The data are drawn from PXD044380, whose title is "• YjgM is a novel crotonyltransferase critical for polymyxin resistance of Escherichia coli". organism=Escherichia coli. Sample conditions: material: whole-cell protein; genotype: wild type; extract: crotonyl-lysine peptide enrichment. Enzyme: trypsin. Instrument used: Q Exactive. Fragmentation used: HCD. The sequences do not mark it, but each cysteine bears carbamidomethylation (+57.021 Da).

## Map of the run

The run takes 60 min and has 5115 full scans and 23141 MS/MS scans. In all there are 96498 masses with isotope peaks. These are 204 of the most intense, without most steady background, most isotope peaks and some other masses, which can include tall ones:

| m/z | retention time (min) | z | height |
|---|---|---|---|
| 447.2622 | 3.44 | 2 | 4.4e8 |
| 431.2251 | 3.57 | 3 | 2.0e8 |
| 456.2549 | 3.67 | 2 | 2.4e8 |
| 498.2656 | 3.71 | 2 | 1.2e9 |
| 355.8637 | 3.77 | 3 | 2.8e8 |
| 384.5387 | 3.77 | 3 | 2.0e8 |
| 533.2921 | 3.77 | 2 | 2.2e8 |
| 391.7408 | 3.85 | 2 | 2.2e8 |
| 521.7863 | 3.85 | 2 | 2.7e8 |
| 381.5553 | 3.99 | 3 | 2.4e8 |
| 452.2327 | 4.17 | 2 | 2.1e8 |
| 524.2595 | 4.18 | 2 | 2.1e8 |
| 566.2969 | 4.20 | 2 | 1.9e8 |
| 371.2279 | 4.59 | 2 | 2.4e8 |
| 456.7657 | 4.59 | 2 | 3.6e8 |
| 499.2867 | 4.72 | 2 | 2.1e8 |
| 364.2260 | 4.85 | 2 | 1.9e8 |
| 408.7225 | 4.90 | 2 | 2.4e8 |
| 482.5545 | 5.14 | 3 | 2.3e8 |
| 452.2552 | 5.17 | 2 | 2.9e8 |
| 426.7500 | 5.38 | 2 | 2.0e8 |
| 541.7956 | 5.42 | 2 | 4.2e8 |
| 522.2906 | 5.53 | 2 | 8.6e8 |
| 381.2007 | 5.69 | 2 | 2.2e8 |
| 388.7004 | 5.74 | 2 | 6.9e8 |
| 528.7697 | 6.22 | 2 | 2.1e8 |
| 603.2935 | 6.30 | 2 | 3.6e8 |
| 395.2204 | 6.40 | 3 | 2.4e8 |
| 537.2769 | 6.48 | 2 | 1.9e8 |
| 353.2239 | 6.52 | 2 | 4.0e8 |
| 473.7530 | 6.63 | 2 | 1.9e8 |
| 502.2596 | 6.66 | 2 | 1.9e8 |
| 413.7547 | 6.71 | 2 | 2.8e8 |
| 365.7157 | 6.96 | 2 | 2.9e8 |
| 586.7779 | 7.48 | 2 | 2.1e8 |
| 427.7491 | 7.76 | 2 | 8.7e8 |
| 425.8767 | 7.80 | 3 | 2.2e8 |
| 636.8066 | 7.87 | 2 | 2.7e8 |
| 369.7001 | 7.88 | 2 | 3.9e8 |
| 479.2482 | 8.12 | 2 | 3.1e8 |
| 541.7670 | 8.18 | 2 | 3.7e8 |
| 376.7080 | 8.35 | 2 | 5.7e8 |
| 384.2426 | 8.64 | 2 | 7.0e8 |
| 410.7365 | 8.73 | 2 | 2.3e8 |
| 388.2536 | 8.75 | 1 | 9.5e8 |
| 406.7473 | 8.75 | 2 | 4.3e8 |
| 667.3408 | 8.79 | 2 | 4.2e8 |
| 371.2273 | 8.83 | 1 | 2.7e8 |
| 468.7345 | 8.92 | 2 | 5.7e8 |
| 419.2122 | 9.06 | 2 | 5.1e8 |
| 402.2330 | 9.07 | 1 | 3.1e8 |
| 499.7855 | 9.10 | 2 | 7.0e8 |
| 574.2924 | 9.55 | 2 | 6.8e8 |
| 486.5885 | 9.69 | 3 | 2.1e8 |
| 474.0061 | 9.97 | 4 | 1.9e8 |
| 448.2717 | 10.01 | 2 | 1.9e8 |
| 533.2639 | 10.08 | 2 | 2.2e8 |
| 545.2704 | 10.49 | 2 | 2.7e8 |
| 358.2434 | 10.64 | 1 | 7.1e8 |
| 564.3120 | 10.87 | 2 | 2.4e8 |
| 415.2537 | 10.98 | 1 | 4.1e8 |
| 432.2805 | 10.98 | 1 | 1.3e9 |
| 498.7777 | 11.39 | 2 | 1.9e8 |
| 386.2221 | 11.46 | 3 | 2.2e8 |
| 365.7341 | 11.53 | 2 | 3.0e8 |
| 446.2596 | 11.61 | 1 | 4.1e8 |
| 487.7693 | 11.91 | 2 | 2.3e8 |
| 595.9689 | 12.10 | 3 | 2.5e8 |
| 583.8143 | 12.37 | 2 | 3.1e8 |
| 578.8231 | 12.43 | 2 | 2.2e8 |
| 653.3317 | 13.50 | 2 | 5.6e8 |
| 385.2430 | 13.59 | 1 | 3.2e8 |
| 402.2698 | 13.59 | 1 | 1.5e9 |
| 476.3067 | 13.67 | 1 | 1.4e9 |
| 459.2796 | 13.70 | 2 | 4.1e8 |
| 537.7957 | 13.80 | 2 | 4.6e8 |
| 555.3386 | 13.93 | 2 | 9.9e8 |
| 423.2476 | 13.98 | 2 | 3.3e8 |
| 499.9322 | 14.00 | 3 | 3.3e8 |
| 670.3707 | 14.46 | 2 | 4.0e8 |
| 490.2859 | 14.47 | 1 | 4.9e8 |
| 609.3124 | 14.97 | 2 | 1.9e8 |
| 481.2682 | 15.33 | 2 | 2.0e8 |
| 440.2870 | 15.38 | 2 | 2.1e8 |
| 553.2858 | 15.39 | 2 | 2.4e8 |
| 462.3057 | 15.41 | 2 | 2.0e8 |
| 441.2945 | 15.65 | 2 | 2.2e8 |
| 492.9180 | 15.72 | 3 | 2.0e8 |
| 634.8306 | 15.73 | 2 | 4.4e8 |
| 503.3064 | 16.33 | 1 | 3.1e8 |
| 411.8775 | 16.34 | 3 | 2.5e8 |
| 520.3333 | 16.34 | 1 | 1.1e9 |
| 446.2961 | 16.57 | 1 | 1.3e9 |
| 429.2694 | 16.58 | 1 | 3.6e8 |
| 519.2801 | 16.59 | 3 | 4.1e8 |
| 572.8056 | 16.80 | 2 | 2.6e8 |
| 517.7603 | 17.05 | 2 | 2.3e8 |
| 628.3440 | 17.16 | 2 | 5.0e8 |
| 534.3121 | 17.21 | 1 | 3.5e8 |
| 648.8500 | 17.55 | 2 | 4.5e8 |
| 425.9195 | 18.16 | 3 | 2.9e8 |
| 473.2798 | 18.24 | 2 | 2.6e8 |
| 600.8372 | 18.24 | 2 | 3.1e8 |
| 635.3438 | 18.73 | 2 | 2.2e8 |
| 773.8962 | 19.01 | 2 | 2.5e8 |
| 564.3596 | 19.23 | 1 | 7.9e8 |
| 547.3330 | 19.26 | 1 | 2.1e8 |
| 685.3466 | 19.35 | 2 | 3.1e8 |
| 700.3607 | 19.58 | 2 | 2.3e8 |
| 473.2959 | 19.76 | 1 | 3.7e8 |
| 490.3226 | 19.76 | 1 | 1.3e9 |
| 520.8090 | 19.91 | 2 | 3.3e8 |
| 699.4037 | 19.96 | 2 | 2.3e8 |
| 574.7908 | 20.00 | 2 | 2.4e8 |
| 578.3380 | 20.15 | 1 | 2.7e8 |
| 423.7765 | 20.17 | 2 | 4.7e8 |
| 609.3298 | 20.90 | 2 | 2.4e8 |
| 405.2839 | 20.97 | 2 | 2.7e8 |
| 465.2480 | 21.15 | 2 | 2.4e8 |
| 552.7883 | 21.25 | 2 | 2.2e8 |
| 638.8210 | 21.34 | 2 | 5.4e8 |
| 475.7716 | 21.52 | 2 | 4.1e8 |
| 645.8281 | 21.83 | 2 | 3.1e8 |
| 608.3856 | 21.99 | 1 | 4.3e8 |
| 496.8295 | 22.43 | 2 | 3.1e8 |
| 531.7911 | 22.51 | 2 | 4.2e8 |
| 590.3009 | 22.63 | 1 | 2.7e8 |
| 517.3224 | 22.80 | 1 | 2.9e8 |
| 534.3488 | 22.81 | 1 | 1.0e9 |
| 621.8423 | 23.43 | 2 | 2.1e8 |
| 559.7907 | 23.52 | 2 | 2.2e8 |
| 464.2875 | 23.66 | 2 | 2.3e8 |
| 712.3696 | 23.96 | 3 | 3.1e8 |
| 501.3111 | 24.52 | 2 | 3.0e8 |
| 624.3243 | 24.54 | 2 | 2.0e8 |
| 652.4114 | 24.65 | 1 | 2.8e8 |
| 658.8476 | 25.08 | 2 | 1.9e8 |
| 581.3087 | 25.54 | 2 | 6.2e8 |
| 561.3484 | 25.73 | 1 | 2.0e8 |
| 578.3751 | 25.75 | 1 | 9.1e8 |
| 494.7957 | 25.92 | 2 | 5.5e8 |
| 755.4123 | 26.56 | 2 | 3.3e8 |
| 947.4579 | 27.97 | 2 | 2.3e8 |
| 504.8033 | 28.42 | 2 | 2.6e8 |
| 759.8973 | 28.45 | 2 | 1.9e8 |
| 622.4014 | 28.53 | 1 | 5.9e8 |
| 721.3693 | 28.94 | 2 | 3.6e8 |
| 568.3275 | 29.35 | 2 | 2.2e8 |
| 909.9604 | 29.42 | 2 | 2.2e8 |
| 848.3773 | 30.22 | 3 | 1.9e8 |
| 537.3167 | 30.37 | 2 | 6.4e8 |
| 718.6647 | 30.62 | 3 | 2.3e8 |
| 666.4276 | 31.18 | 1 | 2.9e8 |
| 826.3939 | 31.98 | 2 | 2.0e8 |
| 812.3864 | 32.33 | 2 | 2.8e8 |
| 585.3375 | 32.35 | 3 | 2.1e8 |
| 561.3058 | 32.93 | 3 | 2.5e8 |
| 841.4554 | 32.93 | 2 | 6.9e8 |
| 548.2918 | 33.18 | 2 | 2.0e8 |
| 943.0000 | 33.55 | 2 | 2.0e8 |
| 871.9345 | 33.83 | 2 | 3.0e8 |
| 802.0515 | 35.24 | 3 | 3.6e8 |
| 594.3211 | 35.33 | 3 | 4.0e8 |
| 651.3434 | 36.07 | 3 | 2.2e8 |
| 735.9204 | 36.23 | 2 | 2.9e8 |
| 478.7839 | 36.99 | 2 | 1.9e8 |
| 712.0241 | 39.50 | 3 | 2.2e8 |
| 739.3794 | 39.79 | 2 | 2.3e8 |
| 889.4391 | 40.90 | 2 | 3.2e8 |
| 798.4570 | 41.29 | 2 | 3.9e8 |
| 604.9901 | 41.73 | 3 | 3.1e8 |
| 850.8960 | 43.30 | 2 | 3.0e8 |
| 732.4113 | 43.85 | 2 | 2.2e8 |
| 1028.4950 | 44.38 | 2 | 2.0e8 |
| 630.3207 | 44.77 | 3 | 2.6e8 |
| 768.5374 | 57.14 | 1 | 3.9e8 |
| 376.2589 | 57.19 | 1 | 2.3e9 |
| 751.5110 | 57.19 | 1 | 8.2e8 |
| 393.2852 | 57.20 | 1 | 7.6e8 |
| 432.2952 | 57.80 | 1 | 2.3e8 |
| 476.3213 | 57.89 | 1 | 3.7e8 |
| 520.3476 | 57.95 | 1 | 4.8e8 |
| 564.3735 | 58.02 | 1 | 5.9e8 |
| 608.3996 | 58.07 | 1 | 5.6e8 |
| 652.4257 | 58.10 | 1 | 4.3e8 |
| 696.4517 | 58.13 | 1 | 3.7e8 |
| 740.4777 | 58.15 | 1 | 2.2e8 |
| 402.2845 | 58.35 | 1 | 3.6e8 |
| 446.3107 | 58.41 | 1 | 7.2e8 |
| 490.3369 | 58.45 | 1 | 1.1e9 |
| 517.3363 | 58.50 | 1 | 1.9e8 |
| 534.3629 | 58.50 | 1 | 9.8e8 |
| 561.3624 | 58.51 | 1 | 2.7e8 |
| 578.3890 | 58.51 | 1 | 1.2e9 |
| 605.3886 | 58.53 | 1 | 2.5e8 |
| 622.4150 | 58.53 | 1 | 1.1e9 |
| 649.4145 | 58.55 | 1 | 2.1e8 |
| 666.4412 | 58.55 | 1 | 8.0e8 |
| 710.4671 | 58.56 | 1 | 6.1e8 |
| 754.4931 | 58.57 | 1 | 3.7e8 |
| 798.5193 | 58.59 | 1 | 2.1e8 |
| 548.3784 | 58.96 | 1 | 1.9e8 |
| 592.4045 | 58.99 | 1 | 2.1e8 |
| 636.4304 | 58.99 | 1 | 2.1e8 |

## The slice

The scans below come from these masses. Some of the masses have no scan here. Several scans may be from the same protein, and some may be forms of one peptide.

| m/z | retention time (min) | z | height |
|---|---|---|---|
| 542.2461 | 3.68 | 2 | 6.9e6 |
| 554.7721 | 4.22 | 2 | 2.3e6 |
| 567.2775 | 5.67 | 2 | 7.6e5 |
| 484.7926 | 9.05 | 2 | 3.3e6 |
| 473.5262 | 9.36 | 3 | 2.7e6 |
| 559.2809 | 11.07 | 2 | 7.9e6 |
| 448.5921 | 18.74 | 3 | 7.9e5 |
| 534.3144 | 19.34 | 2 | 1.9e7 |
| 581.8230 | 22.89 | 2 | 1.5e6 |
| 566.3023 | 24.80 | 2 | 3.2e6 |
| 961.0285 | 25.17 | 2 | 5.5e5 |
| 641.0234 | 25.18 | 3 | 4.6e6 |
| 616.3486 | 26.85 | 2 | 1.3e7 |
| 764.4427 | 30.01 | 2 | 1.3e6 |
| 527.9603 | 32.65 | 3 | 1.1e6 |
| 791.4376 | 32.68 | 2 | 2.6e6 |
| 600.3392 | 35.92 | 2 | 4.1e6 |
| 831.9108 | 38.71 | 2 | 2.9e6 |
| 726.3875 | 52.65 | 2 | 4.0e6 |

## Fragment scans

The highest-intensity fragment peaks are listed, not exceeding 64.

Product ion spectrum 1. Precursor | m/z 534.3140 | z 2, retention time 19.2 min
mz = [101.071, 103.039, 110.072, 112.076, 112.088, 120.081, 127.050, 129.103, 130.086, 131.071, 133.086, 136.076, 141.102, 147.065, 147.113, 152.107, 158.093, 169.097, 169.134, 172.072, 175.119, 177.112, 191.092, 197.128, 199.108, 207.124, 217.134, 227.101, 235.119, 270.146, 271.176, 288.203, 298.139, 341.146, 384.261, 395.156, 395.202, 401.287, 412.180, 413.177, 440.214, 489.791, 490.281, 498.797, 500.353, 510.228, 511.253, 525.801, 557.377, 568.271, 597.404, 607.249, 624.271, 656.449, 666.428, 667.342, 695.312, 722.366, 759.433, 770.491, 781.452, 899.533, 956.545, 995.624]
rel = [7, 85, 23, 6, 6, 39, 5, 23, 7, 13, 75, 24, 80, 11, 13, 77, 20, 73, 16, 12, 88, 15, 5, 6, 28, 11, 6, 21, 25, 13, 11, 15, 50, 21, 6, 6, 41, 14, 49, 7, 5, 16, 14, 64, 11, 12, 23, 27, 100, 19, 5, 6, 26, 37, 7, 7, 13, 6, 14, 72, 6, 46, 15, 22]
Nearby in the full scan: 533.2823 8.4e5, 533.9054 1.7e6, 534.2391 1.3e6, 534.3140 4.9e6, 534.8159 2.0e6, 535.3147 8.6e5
Assigned peaks: y1 at 175.12, a2 at 141.10, b2 at 169.10, y7 at 770.49, y9++ at 498.80, b3 at 298.14, y8 at 899.53, p-NH3++ at 525.80, y1-NH3 at 158.09, y9-H2O++ at 489.79, y2 at 288.20, y9-NH3++ at 490.28, a3 at 270.15, y2-NH3 at 271.18, imm Q at 101.07, imm R-NH3 at 112.09
Peptide: APEIAQLGLR [0.70]

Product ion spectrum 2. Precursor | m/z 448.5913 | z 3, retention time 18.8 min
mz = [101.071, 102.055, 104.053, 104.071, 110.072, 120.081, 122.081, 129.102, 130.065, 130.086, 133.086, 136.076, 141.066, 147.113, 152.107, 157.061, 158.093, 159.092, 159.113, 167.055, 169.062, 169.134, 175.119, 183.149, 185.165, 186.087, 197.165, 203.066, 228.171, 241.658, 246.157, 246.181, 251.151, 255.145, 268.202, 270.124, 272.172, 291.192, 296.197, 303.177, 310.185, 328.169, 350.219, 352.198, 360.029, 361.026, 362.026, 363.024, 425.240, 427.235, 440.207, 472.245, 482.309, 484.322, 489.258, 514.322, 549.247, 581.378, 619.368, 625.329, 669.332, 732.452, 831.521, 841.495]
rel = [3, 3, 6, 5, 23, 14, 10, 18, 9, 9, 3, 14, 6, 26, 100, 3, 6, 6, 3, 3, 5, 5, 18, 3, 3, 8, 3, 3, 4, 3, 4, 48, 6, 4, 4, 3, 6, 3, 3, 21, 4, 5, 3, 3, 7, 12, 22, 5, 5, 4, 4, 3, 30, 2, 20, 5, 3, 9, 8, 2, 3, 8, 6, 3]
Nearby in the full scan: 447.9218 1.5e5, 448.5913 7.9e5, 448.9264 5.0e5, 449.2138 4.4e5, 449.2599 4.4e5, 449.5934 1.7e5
Assigned peaks: y4 at 482.31, imm H at 110.07, y1 at 175.12, b2 at 186.09, y6 at 732.45, y5 at 619.37, y7 at 831.52, y2 at 272.17, a2 at 158.09, imm M at 104.05, y8++ at 514.32, b2-NH3 at 169.06, y2-NH3 at 255.15, MK[Crotonyl]V internal at 427.24, y5++ at 310.19, y4++ at 241.66, VLH internal at 350.22
Peptide: ANMK[Crotonyl]VLHPLPR [0.99]

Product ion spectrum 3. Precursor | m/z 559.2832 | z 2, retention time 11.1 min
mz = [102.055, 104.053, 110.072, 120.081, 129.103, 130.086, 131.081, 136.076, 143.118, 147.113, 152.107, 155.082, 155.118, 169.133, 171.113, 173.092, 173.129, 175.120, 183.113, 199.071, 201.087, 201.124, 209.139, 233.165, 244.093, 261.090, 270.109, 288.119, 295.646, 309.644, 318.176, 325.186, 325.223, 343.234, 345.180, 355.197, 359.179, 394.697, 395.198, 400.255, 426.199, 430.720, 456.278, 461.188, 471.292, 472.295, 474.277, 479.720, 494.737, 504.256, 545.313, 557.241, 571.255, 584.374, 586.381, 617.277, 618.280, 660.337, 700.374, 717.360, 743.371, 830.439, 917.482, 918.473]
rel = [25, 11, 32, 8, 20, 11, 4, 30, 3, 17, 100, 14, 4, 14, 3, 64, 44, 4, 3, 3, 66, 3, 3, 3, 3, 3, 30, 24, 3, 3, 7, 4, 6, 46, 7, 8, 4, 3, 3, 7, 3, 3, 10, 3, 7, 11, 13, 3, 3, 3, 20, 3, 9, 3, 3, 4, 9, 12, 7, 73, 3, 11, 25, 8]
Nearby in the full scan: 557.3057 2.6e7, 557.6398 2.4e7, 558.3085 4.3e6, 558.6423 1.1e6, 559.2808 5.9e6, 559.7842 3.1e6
Assigned peaks: y6 at 717.36, b2 at 201.09, a2 at 173.09, y2 at 343.23, SI-CO internal at 173.13, b3-H2O at 270.11, y8 at 917.48, imm E at 102.06, b3 at 288.12, y4 at 545.31, y1-H2O at 129.10, y1 at 147.11, y3 at 474.28, y5 at 660.34, y1-NH3 at 130.09, imm M at 104.05, y7 at 830.44, y2-H2O at 325.22, y6++ at 359.18, SI-H2O internal at 183.11, SI internal at 201.12, GDA internal at 244.09, IG internal at 171.11, IG-CO internal at 143.12
Peptide: AESIGDAMK[Crotonyl]K [0.99]

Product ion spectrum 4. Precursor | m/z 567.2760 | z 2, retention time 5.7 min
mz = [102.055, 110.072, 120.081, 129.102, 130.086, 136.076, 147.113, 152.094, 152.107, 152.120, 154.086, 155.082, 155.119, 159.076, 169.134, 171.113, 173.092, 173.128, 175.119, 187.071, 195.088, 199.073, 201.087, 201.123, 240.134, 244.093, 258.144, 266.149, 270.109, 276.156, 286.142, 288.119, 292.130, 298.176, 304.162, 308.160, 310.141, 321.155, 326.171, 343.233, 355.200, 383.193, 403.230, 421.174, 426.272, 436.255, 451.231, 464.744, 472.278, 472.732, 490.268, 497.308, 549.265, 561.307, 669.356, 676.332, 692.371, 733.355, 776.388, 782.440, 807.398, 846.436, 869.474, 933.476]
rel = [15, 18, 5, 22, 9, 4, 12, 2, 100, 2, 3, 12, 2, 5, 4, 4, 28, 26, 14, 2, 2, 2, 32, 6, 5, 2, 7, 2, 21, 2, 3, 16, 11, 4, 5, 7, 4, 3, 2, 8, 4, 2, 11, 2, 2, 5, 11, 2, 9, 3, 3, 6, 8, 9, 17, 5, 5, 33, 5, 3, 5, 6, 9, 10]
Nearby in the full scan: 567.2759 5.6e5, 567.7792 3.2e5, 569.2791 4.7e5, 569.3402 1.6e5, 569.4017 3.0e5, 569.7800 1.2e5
Compared with scan 3, this peptide measures about 15.99 Da heavier. Shared peaks include scan 3's b2, b3, y1 and y2. Shifted by that mass: that scan's y3 to 490.27, y4 to 561.31, y5 to 676.33, y6 to 733.36, y7 to 846.44.
Assigned peaks: y6 at 733.36, b2 at 201.09, a2 at 173.09, y1-H2O at 129.10, b3-H2O at 270.11, y6-CH4SO at 669.36, b3 at 288.12, imm E at 102.06, y1 at 147.11, y8 at 933.48, y8-CH4SO at 869.47, y1-NH3 at 130.09, y4 at 561.31, y2 at 343.23, SIG internal at 258.14, y7 at 846.44, y4-CH4SO at 497.31, SIG-H2O internal at 240.13, y5 at 676.33, y3 at 490.27, IGD internal at 286.14, y7-CH4SO at 782.44, b4-H2O at 383.19, GDA internal at 244.09, y3-CH4SO at 426.27
Peptide: AESIGDAM[Oxidation]K[Crotonyl]K [0.90]

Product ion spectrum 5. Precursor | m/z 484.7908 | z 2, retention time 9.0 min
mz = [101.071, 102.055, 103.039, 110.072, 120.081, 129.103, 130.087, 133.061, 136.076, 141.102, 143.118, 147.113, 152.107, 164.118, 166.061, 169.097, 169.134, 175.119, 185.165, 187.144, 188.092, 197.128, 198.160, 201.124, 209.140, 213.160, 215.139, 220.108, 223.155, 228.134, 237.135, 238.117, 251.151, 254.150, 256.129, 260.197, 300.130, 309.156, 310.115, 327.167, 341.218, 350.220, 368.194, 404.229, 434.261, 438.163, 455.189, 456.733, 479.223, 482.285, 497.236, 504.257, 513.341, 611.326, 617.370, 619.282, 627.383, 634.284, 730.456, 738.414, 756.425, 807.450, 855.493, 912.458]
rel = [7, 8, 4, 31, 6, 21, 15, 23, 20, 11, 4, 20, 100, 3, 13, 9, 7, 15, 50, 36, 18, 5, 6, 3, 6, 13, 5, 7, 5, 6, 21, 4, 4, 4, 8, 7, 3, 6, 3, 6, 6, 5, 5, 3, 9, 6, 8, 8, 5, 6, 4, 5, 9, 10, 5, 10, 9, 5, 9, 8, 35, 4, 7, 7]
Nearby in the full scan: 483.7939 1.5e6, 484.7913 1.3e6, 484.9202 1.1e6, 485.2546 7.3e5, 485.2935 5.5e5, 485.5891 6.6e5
Assigned peaks: a2 at 185.17, y6 at 756.43, y1-H2O at 129.10, y1 at 147.11, y1-NH3 at 130.09, b2 at 213.16, y5 at 627.38, y4 at 513.34, imm E at 102.06, y6-H2O at 738.41, y7 at 855.49, y2 at 260.20, NGK[Crotonyl] internal at 368.19, ENGK[Crotonyl] internal at 497.24
Peptide: LVENGK[Crotonyl]LK [0.99]

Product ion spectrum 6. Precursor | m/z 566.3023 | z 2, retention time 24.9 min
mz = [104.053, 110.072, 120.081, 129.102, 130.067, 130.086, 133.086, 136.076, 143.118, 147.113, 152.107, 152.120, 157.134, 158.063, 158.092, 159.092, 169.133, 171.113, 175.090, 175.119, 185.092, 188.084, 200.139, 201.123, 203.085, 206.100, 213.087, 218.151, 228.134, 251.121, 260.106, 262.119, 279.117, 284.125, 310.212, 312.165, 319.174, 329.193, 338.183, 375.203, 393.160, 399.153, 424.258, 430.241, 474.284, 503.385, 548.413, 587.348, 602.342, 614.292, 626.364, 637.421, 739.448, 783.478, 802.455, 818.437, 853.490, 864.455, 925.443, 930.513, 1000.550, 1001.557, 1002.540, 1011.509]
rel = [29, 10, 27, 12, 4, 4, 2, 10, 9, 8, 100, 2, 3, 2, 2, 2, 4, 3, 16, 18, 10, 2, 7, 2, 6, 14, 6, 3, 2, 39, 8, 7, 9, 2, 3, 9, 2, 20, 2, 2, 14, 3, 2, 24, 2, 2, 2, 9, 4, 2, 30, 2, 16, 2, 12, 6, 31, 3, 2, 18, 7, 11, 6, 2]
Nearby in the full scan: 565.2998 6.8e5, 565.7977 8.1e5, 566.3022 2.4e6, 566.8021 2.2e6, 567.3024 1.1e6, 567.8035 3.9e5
Assigned peaks: a2 at 251.12, y7 at 853.49, y5 at 626.36, imm M at 104.05, imm F at 120.08, y4 at 430.24, y3 at 329.19, y1 at 175.12, y6 at 739.45, b3 at 393.16, y3-NH3 at 312.17, b2 at 279.12, NL-CO internal at 200.14, y8 at 1000.55, FN internal at 262.12, LK[Crotonyl] internal at 310.21, y1-NH3 at 158.09, NLK[Crotonyl] internal at 424.26, FNL internal at 375.20, NL internal at 228.13
Peptide: MFNLK[Crotonyl]TPGR [0.99]

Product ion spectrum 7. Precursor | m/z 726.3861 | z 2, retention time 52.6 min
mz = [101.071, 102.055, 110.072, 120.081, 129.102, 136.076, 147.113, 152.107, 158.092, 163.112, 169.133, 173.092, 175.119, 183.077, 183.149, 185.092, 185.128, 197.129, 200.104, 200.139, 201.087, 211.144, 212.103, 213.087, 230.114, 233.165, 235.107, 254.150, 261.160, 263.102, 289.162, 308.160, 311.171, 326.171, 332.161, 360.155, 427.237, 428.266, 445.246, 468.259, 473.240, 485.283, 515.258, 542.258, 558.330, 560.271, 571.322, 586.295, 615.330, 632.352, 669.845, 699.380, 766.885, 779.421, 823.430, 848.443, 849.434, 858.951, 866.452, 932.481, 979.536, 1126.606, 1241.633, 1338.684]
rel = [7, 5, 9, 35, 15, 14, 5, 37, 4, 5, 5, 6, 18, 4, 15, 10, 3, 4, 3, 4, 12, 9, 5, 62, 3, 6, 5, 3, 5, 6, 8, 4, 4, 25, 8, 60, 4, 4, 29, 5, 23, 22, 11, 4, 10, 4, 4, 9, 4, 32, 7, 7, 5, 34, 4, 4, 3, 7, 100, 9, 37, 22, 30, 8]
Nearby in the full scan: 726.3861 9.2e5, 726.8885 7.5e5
Assigned peaks: y7 at 866.45, PD internal at 213.09, PDF internal at 360.16, y8 at 979.54, imm F at 120.08, y6 at 779.42, y5 at 632.35, y10 at 1241.63, a4 at 445.25, b3 at 326.17, b4 at 473.24, y4 at 485.28, y9 at 1126.61, y1 at 175.12, a2 at 183.15, PD-CO internal at 185.09, b2 at 211.14, y11 at 1338.68, y11++ at 669.85, DF internal at 263.10, FL-CO internal at 233.17, FL internal at 261.16, y4-NH3 at 468.26, SF internal at 235.11, y3 at 428.27, y5-NH3 at 615.33, b3-H2O at 308.16, GGK[Crotonyl] internal at 311.17, y1-NH3 at 158.09, PDFLS internal at 560.27, y7-H2O at 848.44, GK[Crotonyl] internal at 254.15
Peptide: LPDFLSFFGGK[Crotonyl]R [0.99]

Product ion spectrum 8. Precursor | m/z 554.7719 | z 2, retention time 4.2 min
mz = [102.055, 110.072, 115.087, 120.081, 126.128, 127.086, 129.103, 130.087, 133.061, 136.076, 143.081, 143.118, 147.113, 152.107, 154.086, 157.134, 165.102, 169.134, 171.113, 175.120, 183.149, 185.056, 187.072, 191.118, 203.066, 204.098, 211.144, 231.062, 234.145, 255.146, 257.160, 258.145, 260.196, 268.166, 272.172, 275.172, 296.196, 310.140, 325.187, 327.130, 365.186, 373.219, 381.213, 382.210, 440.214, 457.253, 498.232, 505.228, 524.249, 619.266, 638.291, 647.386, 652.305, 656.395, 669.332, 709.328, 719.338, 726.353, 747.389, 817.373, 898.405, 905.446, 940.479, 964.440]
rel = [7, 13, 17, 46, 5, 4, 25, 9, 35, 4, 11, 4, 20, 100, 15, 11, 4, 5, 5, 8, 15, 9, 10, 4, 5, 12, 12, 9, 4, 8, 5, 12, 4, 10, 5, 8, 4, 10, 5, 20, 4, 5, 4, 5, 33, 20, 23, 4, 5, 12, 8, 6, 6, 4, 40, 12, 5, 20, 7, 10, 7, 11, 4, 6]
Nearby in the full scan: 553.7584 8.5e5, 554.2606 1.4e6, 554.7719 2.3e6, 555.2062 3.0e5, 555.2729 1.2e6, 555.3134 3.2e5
Assigned peaks: y1 at 133.06, imm H at 110.07, y2 at 204.10, b7 at 709.33, b8 at 905.45, y2-NH3 at 187.07, b6 at 638.29, y3-H2O at 382.21, b5 at 524.25
Peptide: ASDLHNAK[Crotonyl]AN [0.40]

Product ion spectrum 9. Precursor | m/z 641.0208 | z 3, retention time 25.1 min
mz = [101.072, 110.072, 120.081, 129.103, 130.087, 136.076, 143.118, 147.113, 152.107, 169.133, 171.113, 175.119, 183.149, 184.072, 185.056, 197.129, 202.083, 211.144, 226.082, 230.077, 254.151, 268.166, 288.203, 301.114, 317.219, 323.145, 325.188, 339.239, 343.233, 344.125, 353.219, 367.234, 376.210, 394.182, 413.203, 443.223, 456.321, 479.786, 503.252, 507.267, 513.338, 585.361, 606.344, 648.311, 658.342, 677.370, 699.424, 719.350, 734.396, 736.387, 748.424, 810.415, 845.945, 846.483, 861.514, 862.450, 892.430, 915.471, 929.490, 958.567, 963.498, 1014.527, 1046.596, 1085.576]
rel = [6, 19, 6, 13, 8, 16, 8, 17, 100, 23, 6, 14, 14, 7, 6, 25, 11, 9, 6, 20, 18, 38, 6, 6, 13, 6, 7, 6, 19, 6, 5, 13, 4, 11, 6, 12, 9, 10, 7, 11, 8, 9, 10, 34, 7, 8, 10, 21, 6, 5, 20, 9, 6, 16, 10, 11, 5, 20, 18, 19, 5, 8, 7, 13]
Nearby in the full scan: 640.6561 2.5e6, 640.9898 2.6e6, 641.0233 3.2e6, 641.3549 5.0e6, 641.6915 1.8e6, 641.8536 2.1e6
Assigned peaks: y5 at 748.42, y7 at 958.57, imm H at 110.07, y2 at 343.23, y1 at 147.11, imm Y at 136.08, y1-H2O at 129.10, b5 at 507.27, b9 at 862.45, b4 at 394.18, b6 at 606.34, y6 at 861.51, y7++ at 479.79, y3 at 456.32, y4 at 585.36, y1-NH3 at 130.09, b7 at 677.37, PLYE internal at 503.25, b8 at 734.40, QGH internal at 323.15, imm Q at 101.07, b10 at 963.50
Peptide: AQGHIVAGQTPLYEIK[Crotonyl]K [0.99]

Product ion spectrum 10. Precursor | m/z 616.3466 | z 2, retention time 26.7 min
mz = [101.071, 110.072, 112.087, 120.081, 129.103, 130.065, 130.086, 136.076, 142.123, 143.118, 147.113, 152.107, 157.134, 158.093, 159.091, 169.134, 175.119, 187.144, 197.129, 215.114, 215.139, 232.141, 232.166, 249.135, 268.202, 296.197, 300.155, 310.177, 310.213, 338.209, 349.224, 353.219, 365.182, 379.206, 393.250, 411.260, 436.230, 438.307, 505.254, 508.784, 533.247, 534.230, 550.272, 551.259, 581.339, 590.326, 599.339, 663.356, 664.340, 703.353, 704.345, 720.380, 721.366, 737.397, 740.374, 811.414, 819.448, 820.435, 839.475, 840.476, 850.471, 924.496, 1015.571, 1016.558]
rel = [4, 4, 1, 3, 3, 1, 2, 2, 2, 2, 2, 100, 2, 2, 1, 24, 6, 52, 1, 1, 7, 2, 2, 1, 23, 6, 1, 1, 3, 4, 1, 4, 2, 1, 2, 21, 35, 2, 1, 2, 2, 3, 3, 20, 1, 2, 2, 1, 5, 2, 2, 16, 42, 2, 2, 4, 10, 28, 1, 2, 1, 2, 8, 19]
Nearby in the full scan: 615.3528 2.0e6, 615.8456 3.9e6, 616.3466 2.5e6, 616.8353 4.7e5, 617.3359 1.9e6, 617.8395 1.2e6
Assigned peaks: y4 at 436.23, a2 at 215.14, y1 at 175.12, imm F at 120.08, y5 at 550.27, y5-NH3 at 533.25, y2 at 232.14, y1-NH3 at 158.09, y2-NH3 at 215.11, y3 at 379.21, y6 at 663.36, imm R-NH3 at 112.09
Peptide: [Acetyl]-TVRVAINGFGR [0.85]

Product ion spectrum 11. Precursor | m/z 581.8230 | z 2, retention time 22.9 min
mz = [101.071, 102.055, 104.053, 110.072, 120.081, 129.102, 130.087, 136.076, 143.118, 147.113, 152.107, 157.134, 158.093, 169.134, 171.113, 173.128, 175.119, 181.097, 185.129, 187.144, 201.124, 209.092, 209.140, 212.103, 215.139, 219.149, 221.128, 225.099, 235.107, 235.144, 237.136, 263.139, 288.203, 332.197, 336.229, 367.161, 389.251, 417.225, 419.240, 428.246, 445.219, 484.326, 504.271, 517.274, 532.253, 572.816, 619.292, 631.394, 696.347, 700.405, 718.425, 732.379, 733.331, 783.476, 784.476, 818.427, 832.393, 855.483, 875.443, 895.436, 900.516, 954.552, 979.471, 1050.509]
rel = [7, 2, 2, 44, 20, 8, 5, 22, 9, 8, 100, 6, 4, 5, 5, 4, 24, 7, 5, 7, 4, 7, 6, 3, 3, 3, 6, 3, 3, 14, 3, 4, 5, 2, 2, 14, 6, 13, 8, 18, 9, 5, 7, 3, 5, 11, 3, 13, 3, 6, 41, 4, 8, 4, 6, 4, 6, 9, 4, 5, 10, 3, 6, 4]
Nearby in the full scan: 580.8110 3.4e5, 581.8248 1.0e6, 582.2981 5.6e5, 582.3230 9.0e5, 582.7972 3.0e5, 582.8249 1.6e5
Assigned peaks: imm H at 110.07, y5 at 718.43, y1 at 175.12, imm F at 120.08, y6++ at 428.25, y4 at 631.39, a4 at 417.23, p-H2O++ at 572.82, y6 at 855.48, b4 at 445.22, y6-H2O++ at 419.24, imm Q at 101.07, b2 at 209.09, a2 at 181.10, VH-CO internal at 209.14, y3 at 484.33, b5 at 532.25, y2 at 288.20, y1-NH3 at 158.09, b7 at 875.44, y7 at 954.55, HS internal at 225.10, SF internal at 235.11, VH internal at 237.14
Peptide: [Gln->pyro-Glu]-QPVHSFK[Crotonyl]LR [0.99]

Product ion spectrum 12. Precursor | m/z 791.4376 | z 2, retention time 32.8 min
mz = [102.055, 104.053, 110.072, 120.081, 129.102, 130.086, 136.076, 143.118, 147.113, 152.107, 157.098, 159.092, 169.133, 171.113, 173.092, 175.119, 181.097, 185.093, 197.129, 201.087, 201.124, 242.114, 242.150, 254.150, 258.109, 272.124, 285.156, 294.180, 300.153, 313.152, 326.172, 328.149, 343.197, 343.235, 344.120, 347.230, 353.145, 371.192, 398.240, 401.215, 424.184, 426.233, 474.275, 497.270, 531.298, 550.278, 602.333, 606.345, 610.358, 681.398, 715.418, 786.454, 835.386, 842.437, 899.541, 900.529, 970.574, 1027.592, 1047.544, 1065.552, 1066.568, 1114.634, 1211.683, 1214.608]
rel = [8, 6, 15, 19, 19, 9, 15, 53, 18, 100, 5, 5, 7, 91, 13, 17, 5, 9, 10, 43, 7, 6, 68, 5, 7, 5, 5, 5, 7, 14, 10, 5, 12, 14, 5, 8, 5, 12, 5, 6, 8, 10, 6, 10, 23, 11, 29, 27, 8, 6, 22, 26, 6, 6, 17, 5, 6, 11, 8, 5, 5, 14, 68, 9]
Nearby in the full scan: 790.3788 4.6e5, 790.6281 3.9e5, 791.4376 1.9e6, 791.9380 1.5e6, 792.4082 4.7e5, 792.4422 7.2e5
Assigned peaks: b2 at 171.11, b3 at 242.15, y12 at 1211.68, a2 at 143.12, AE internal at 201.09, y5 at 602.33, y12++ at 606.35, y7 at 786.45, y4 at 531.30, y6 at 715.42, y1-H2O at 129.10, y1 at 147.11, y8 at 899.54, y11 at 1114.63, y2 at 343.24, PSGA internal at 313.15, AE-CO internal at 173.09, b4 at 371.19, a4 at 343.20, y10 at 1027.59, PSGALA internal at 497.27, PSGAL internal at 426.23, y1-NH3 at 130.09, PS internal at 185.09, imm E at 102.06, VAE internal at 300.15, PSG internal at 242.11, imm M at 104.05, y9 at 970.57, y3 at 474.28, PS-CO internal at 157.10
Peptide: AVAEPSGALALAGMK[Crotonyl]K [0.99]

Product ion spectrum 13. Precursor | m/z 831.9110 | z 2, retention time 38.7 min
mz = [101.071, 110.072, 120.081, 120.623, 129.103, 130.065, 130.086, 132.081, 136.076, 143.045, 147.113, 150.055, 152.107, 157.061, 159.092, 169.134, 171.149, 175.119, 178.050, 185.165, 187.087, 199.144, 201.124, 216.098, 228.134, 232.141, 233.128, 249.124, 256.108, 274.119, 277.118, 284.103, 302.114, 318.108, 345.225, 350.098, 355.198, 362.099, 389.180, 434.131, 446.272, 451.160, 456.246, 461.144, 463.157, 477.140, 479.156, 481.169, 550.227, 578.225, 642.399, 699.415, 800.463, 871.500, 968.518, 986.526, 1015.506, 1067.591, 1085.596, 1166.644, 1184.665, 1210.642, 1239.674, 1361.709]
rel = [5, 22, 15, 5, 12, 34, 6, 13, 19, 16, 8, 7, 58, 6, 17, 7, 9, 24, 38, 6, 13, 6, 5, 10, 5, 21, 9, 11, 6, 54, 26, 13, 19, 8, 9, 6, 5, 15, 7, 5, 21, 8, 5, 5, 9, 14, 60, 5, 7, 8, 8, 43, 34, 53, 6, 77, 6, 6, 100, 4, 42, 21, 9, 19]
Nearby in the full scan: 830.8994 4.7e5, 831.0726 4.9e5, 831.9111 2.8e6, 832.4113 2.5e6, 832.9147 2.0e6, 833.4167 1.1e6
Assigned peaks: no ion series assigned
Peptide: no confident match

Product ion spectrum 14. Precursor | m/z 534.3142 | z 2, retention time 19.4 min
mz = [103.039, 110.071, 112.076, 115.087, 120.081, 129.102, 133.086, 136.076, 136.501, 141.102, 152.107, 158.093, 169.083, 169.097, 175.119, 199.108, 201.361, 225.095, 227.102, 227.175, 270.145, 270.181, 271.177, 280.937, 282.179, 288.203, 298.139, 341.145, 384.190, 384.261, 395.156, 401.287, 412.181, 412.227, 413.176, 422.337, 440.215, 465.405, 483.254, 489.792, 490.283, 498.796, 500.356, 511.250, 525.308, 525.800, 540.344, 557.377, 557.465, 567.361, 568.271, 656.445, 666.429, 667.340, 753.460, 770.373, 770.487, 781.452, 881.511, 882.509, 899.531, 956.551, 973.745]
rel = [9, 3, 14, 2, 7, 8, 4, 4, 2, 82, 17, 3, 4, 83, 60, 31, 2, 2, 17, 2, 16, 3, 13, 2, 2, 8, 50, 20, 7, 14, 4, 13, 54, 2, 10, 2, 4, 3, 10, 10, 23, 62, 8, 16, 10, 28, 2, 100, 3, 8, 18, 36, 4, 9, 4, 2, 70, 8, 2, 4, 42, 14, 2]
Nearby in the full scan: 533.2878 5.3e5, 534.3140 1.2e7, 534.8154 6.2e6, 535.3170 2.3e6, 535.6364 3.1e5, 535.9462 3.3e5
Assigned peaks: b2 at 169.10, a2 at 141.10, y7 at 770.49, y9++ at 498.80, y1 at 175.12, b3 at 298.14, y8 at 899.53, PE-CO internal at 199.11, p-NH3++ at 525.80, y9-NH3++ at 490.28, PE internal at 227.10, a3 at 270.15, y2-NH3 at 271.18, p-H2O++ at 525.31, y9-H2O++ at 489.79, y2 at 288.20, y7-NH3 at 753.46, y8-NH3 at 882.51, y1-NH3 at 158.09
Peptide: APEIAQLGLR [0.60]; else APEIAQGLLR [0.05]
The peaks leave doubt about the order of one residue pair.

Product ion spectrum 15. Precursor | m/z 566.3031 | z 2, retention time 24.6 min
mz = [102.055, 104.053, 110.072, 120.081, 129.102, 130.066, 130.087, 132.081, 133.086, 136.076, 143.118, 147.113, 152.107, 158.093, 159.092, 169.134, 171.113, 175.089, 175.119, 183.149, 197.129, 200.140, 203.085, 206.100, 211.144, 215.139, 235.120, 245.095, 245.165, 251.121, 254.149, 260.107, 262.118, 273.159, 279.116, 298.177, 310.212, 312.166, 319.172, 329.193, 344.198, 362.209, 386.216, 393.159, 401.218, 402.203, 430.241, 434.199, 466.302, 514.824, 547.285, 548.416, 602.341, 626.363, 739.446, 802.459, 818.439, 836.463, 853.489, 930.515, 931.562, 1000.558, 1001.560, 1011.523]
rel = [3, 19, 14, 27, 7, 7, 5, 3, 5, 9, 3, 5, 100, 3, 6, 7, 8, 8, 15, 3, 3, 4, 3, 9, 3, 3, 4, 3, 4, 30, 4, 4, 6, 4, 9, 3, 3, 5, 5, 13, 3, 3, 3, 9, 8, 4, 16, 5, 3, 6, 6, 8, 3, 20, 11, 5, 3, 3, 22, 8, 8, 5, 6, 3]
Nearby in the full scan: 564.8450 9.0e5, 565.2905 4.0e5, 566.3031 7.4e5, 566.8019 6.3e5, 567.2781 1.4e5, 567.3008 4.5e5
The same precursor as scan 6 and at about the same time. The peaks in common include that scan's b3, y1, y3, y4, y5, y6, y7 and y8.
Assigned peaks: a2 at 251.12, imm F at 120.08, y7 at 853.49, y5 at 626.36, imm M at 104.05, y4 at 430.24, y1 at 175.12, y3 at 329.19, y6 at 739.45, b3 at 393.16, b2 at 279.12, y8 M+1 at 1001.56, y3-NH3 at 312.17, y8 at 1000.56, y1-NH3 at 158.09, y7-NH3 at 836.46
Peptide: MFNLK[Crotonyl]TPGR [0.99]

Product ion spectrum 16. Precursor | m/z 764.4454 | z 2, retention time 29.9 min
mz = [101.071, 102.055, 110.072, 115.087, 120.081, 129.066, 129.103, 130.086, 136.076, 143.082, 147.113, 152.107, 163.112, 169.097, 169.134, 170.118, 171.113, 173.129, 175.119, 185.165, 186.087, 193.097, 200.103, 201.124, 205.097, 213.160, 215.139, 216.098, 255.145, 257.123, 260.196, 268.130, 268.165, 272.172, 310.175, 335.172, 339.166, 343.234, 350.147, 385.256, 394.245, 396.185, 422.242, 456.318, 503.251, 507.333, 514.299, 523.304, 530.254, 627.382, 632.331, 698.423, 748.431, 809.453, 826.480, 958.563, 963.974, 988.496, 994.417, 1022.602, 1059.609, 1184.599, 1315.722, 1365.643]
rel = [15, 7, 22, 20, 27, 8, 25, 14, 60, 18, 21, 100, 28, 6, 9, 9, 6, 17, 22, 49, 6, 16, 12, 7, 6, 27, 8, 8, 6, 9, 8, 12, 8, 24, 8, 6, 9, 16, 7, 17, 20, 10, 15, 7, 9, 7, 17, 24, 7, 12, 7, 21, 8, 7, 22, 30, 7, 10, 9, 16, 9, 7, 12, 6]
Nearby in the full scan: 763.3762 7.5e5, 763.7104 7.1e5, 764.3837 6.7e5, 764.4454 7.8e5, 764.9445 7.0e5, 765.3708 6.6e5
Against scan 9, the neutral mass is about 393.16 Da lighter. Shared peaks include that scan's y1, y2, y3, y5 and y7.
Assigned peaks: imm Y at 136.08, a2 at 185.17, y7 at 958.56, b2 at 213.16, y1-H2O at 129.10, y1 at 147.11, y2 at 343.23, imm Q at 101.07, y1-NH3 at 130.09, y11 at 1315.72, y8 at 1059.61, AGQ internal at 257.12, PLYE internal at 503.25, y5 at 748.43, imm E at 102.06, y3 at 456.32
Peptide: IVAGQTPLYEIK[Crotonyl]K [0.90]

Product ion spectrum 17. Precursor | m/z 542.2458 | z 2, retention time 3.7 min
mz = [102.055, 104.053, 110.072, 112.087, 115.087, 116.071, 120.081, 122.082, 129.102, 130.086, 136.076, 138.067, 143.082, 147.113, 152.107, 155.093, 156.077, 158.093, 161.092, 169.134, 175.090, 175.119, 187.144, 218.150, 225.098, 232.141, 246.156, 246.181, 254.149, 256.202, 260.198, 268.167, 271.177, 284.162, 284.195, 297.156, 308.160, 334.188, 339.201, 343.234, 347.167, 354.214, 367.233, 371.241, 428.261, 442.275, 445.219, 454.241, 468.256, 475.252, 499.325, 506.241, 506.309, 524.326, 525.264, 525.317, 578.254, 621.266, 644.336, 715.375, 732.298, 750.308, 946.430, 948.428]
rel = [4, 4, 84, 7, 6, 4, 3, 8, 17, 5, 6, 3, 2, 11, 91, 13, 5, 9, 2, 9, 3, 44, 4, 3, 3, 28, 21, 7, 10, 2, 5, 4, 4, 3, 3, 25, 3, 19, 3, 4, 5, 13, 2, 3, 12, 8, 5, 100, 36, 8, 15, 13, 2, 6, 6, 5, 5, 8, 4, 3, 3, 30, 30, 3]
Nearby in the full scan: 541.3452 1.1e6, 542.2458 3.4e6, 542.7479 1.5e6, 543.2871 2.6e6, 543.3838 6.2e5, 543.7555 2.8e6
Assigned peaks: imm H at 110.07, y1 at 175.12, y7 at 946.43, y6 at 750.31, y2 at 246.16, b2 at 334.19, y4 at 506.24, y1-NH3 at 158.09, y5 at 621.27, imm R-NH3 at 112.09, b3-H2O at 445.22, b4 at 578.25, imm M at 104.05, imm E at 102.06, y6-H2O at 732.30
Peptide: HK[Crotonyl]EDMEAR [0.99]

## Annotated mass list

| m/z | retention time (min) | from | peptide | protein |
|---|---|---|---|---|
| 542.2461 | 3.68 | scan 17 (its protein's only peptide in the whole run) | HK[Crotonyl]EDMEAR | ydcY (rests on one peptide) |
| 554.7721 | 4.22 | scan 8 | ASDLHNAK[Crotonyl]AN (only a guess) | pyrB, if the peptide is right |
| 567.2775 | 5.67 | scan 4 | AESIGDAM[Oxidation]K[Crotonyl]K | nagE |
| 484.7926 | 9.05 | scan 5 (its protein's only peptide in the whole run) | LVENGK[Crotonyl]LK | rph (rests on one peptide) |
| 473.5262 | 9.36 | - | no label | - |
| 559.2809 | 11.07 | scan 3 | AESIGDAMK[Crotonyl]K | nagE |
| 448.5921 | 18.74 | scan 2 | ANMK[Crotonyl]VLHPLPR | pyrB |
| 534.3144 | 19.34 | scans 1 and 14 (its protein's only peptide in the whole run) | APEIAQLGLR (uncertain) | psuT (or a close relative), if the peptide is right (rests on one peptide) |
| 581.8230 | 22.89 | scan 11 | [Gln->pyro-Glu]-QPVHSFK[Crotonyl]LR | ilvA |
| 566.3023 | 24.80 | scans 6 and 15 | MFNLK[Crotonyl]TPGR | nagE |
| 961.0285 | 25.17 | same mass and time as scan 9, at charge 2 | AQGHIVAGQTPLYEIK[Crotonyl]K | nagE |
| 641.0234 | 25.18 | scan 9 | AQGHIVAGQTPLYEIK[Crotonyl]K | nagE |
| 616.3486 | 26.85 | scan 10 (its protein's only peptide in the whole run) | [Acetyl]-TVRVAINGFGR | epd (rests on one peptide) |
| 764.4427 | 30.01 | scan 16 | IVAGQTPLYEIK[Crotonyl]K | nagE |
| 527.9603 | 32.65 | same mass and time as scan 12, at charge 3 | AVAEPSGALALAGMK[Crotonyl]K | ilvA |
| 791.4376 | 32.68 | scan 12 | AVAEPSGALALAGMK[Crotonyl]K | ilvA |
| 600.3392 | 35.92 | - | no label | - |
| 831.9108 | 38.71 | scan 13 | no label | - |
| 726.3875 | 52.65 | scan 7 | LPDFLSFFGGK[Crotonyl]R | nagE |

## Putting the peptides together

- Scans 3, 4, 6, 7, 9, 15 and 16: 5 peptides of PTS system N-acetylglucosamine-specific EIICBA component (nagE, P09323). These scans cover residues 120-131, 361-369, 455-464 and 632-648 of its 648 residues.
- Scans 11 and 12: 2 peptides of L-threonine dehydratase biosynthetic IlvA (ilvA, P04968). These scans cover residues 56-64 and 283-298 of its 514 residues.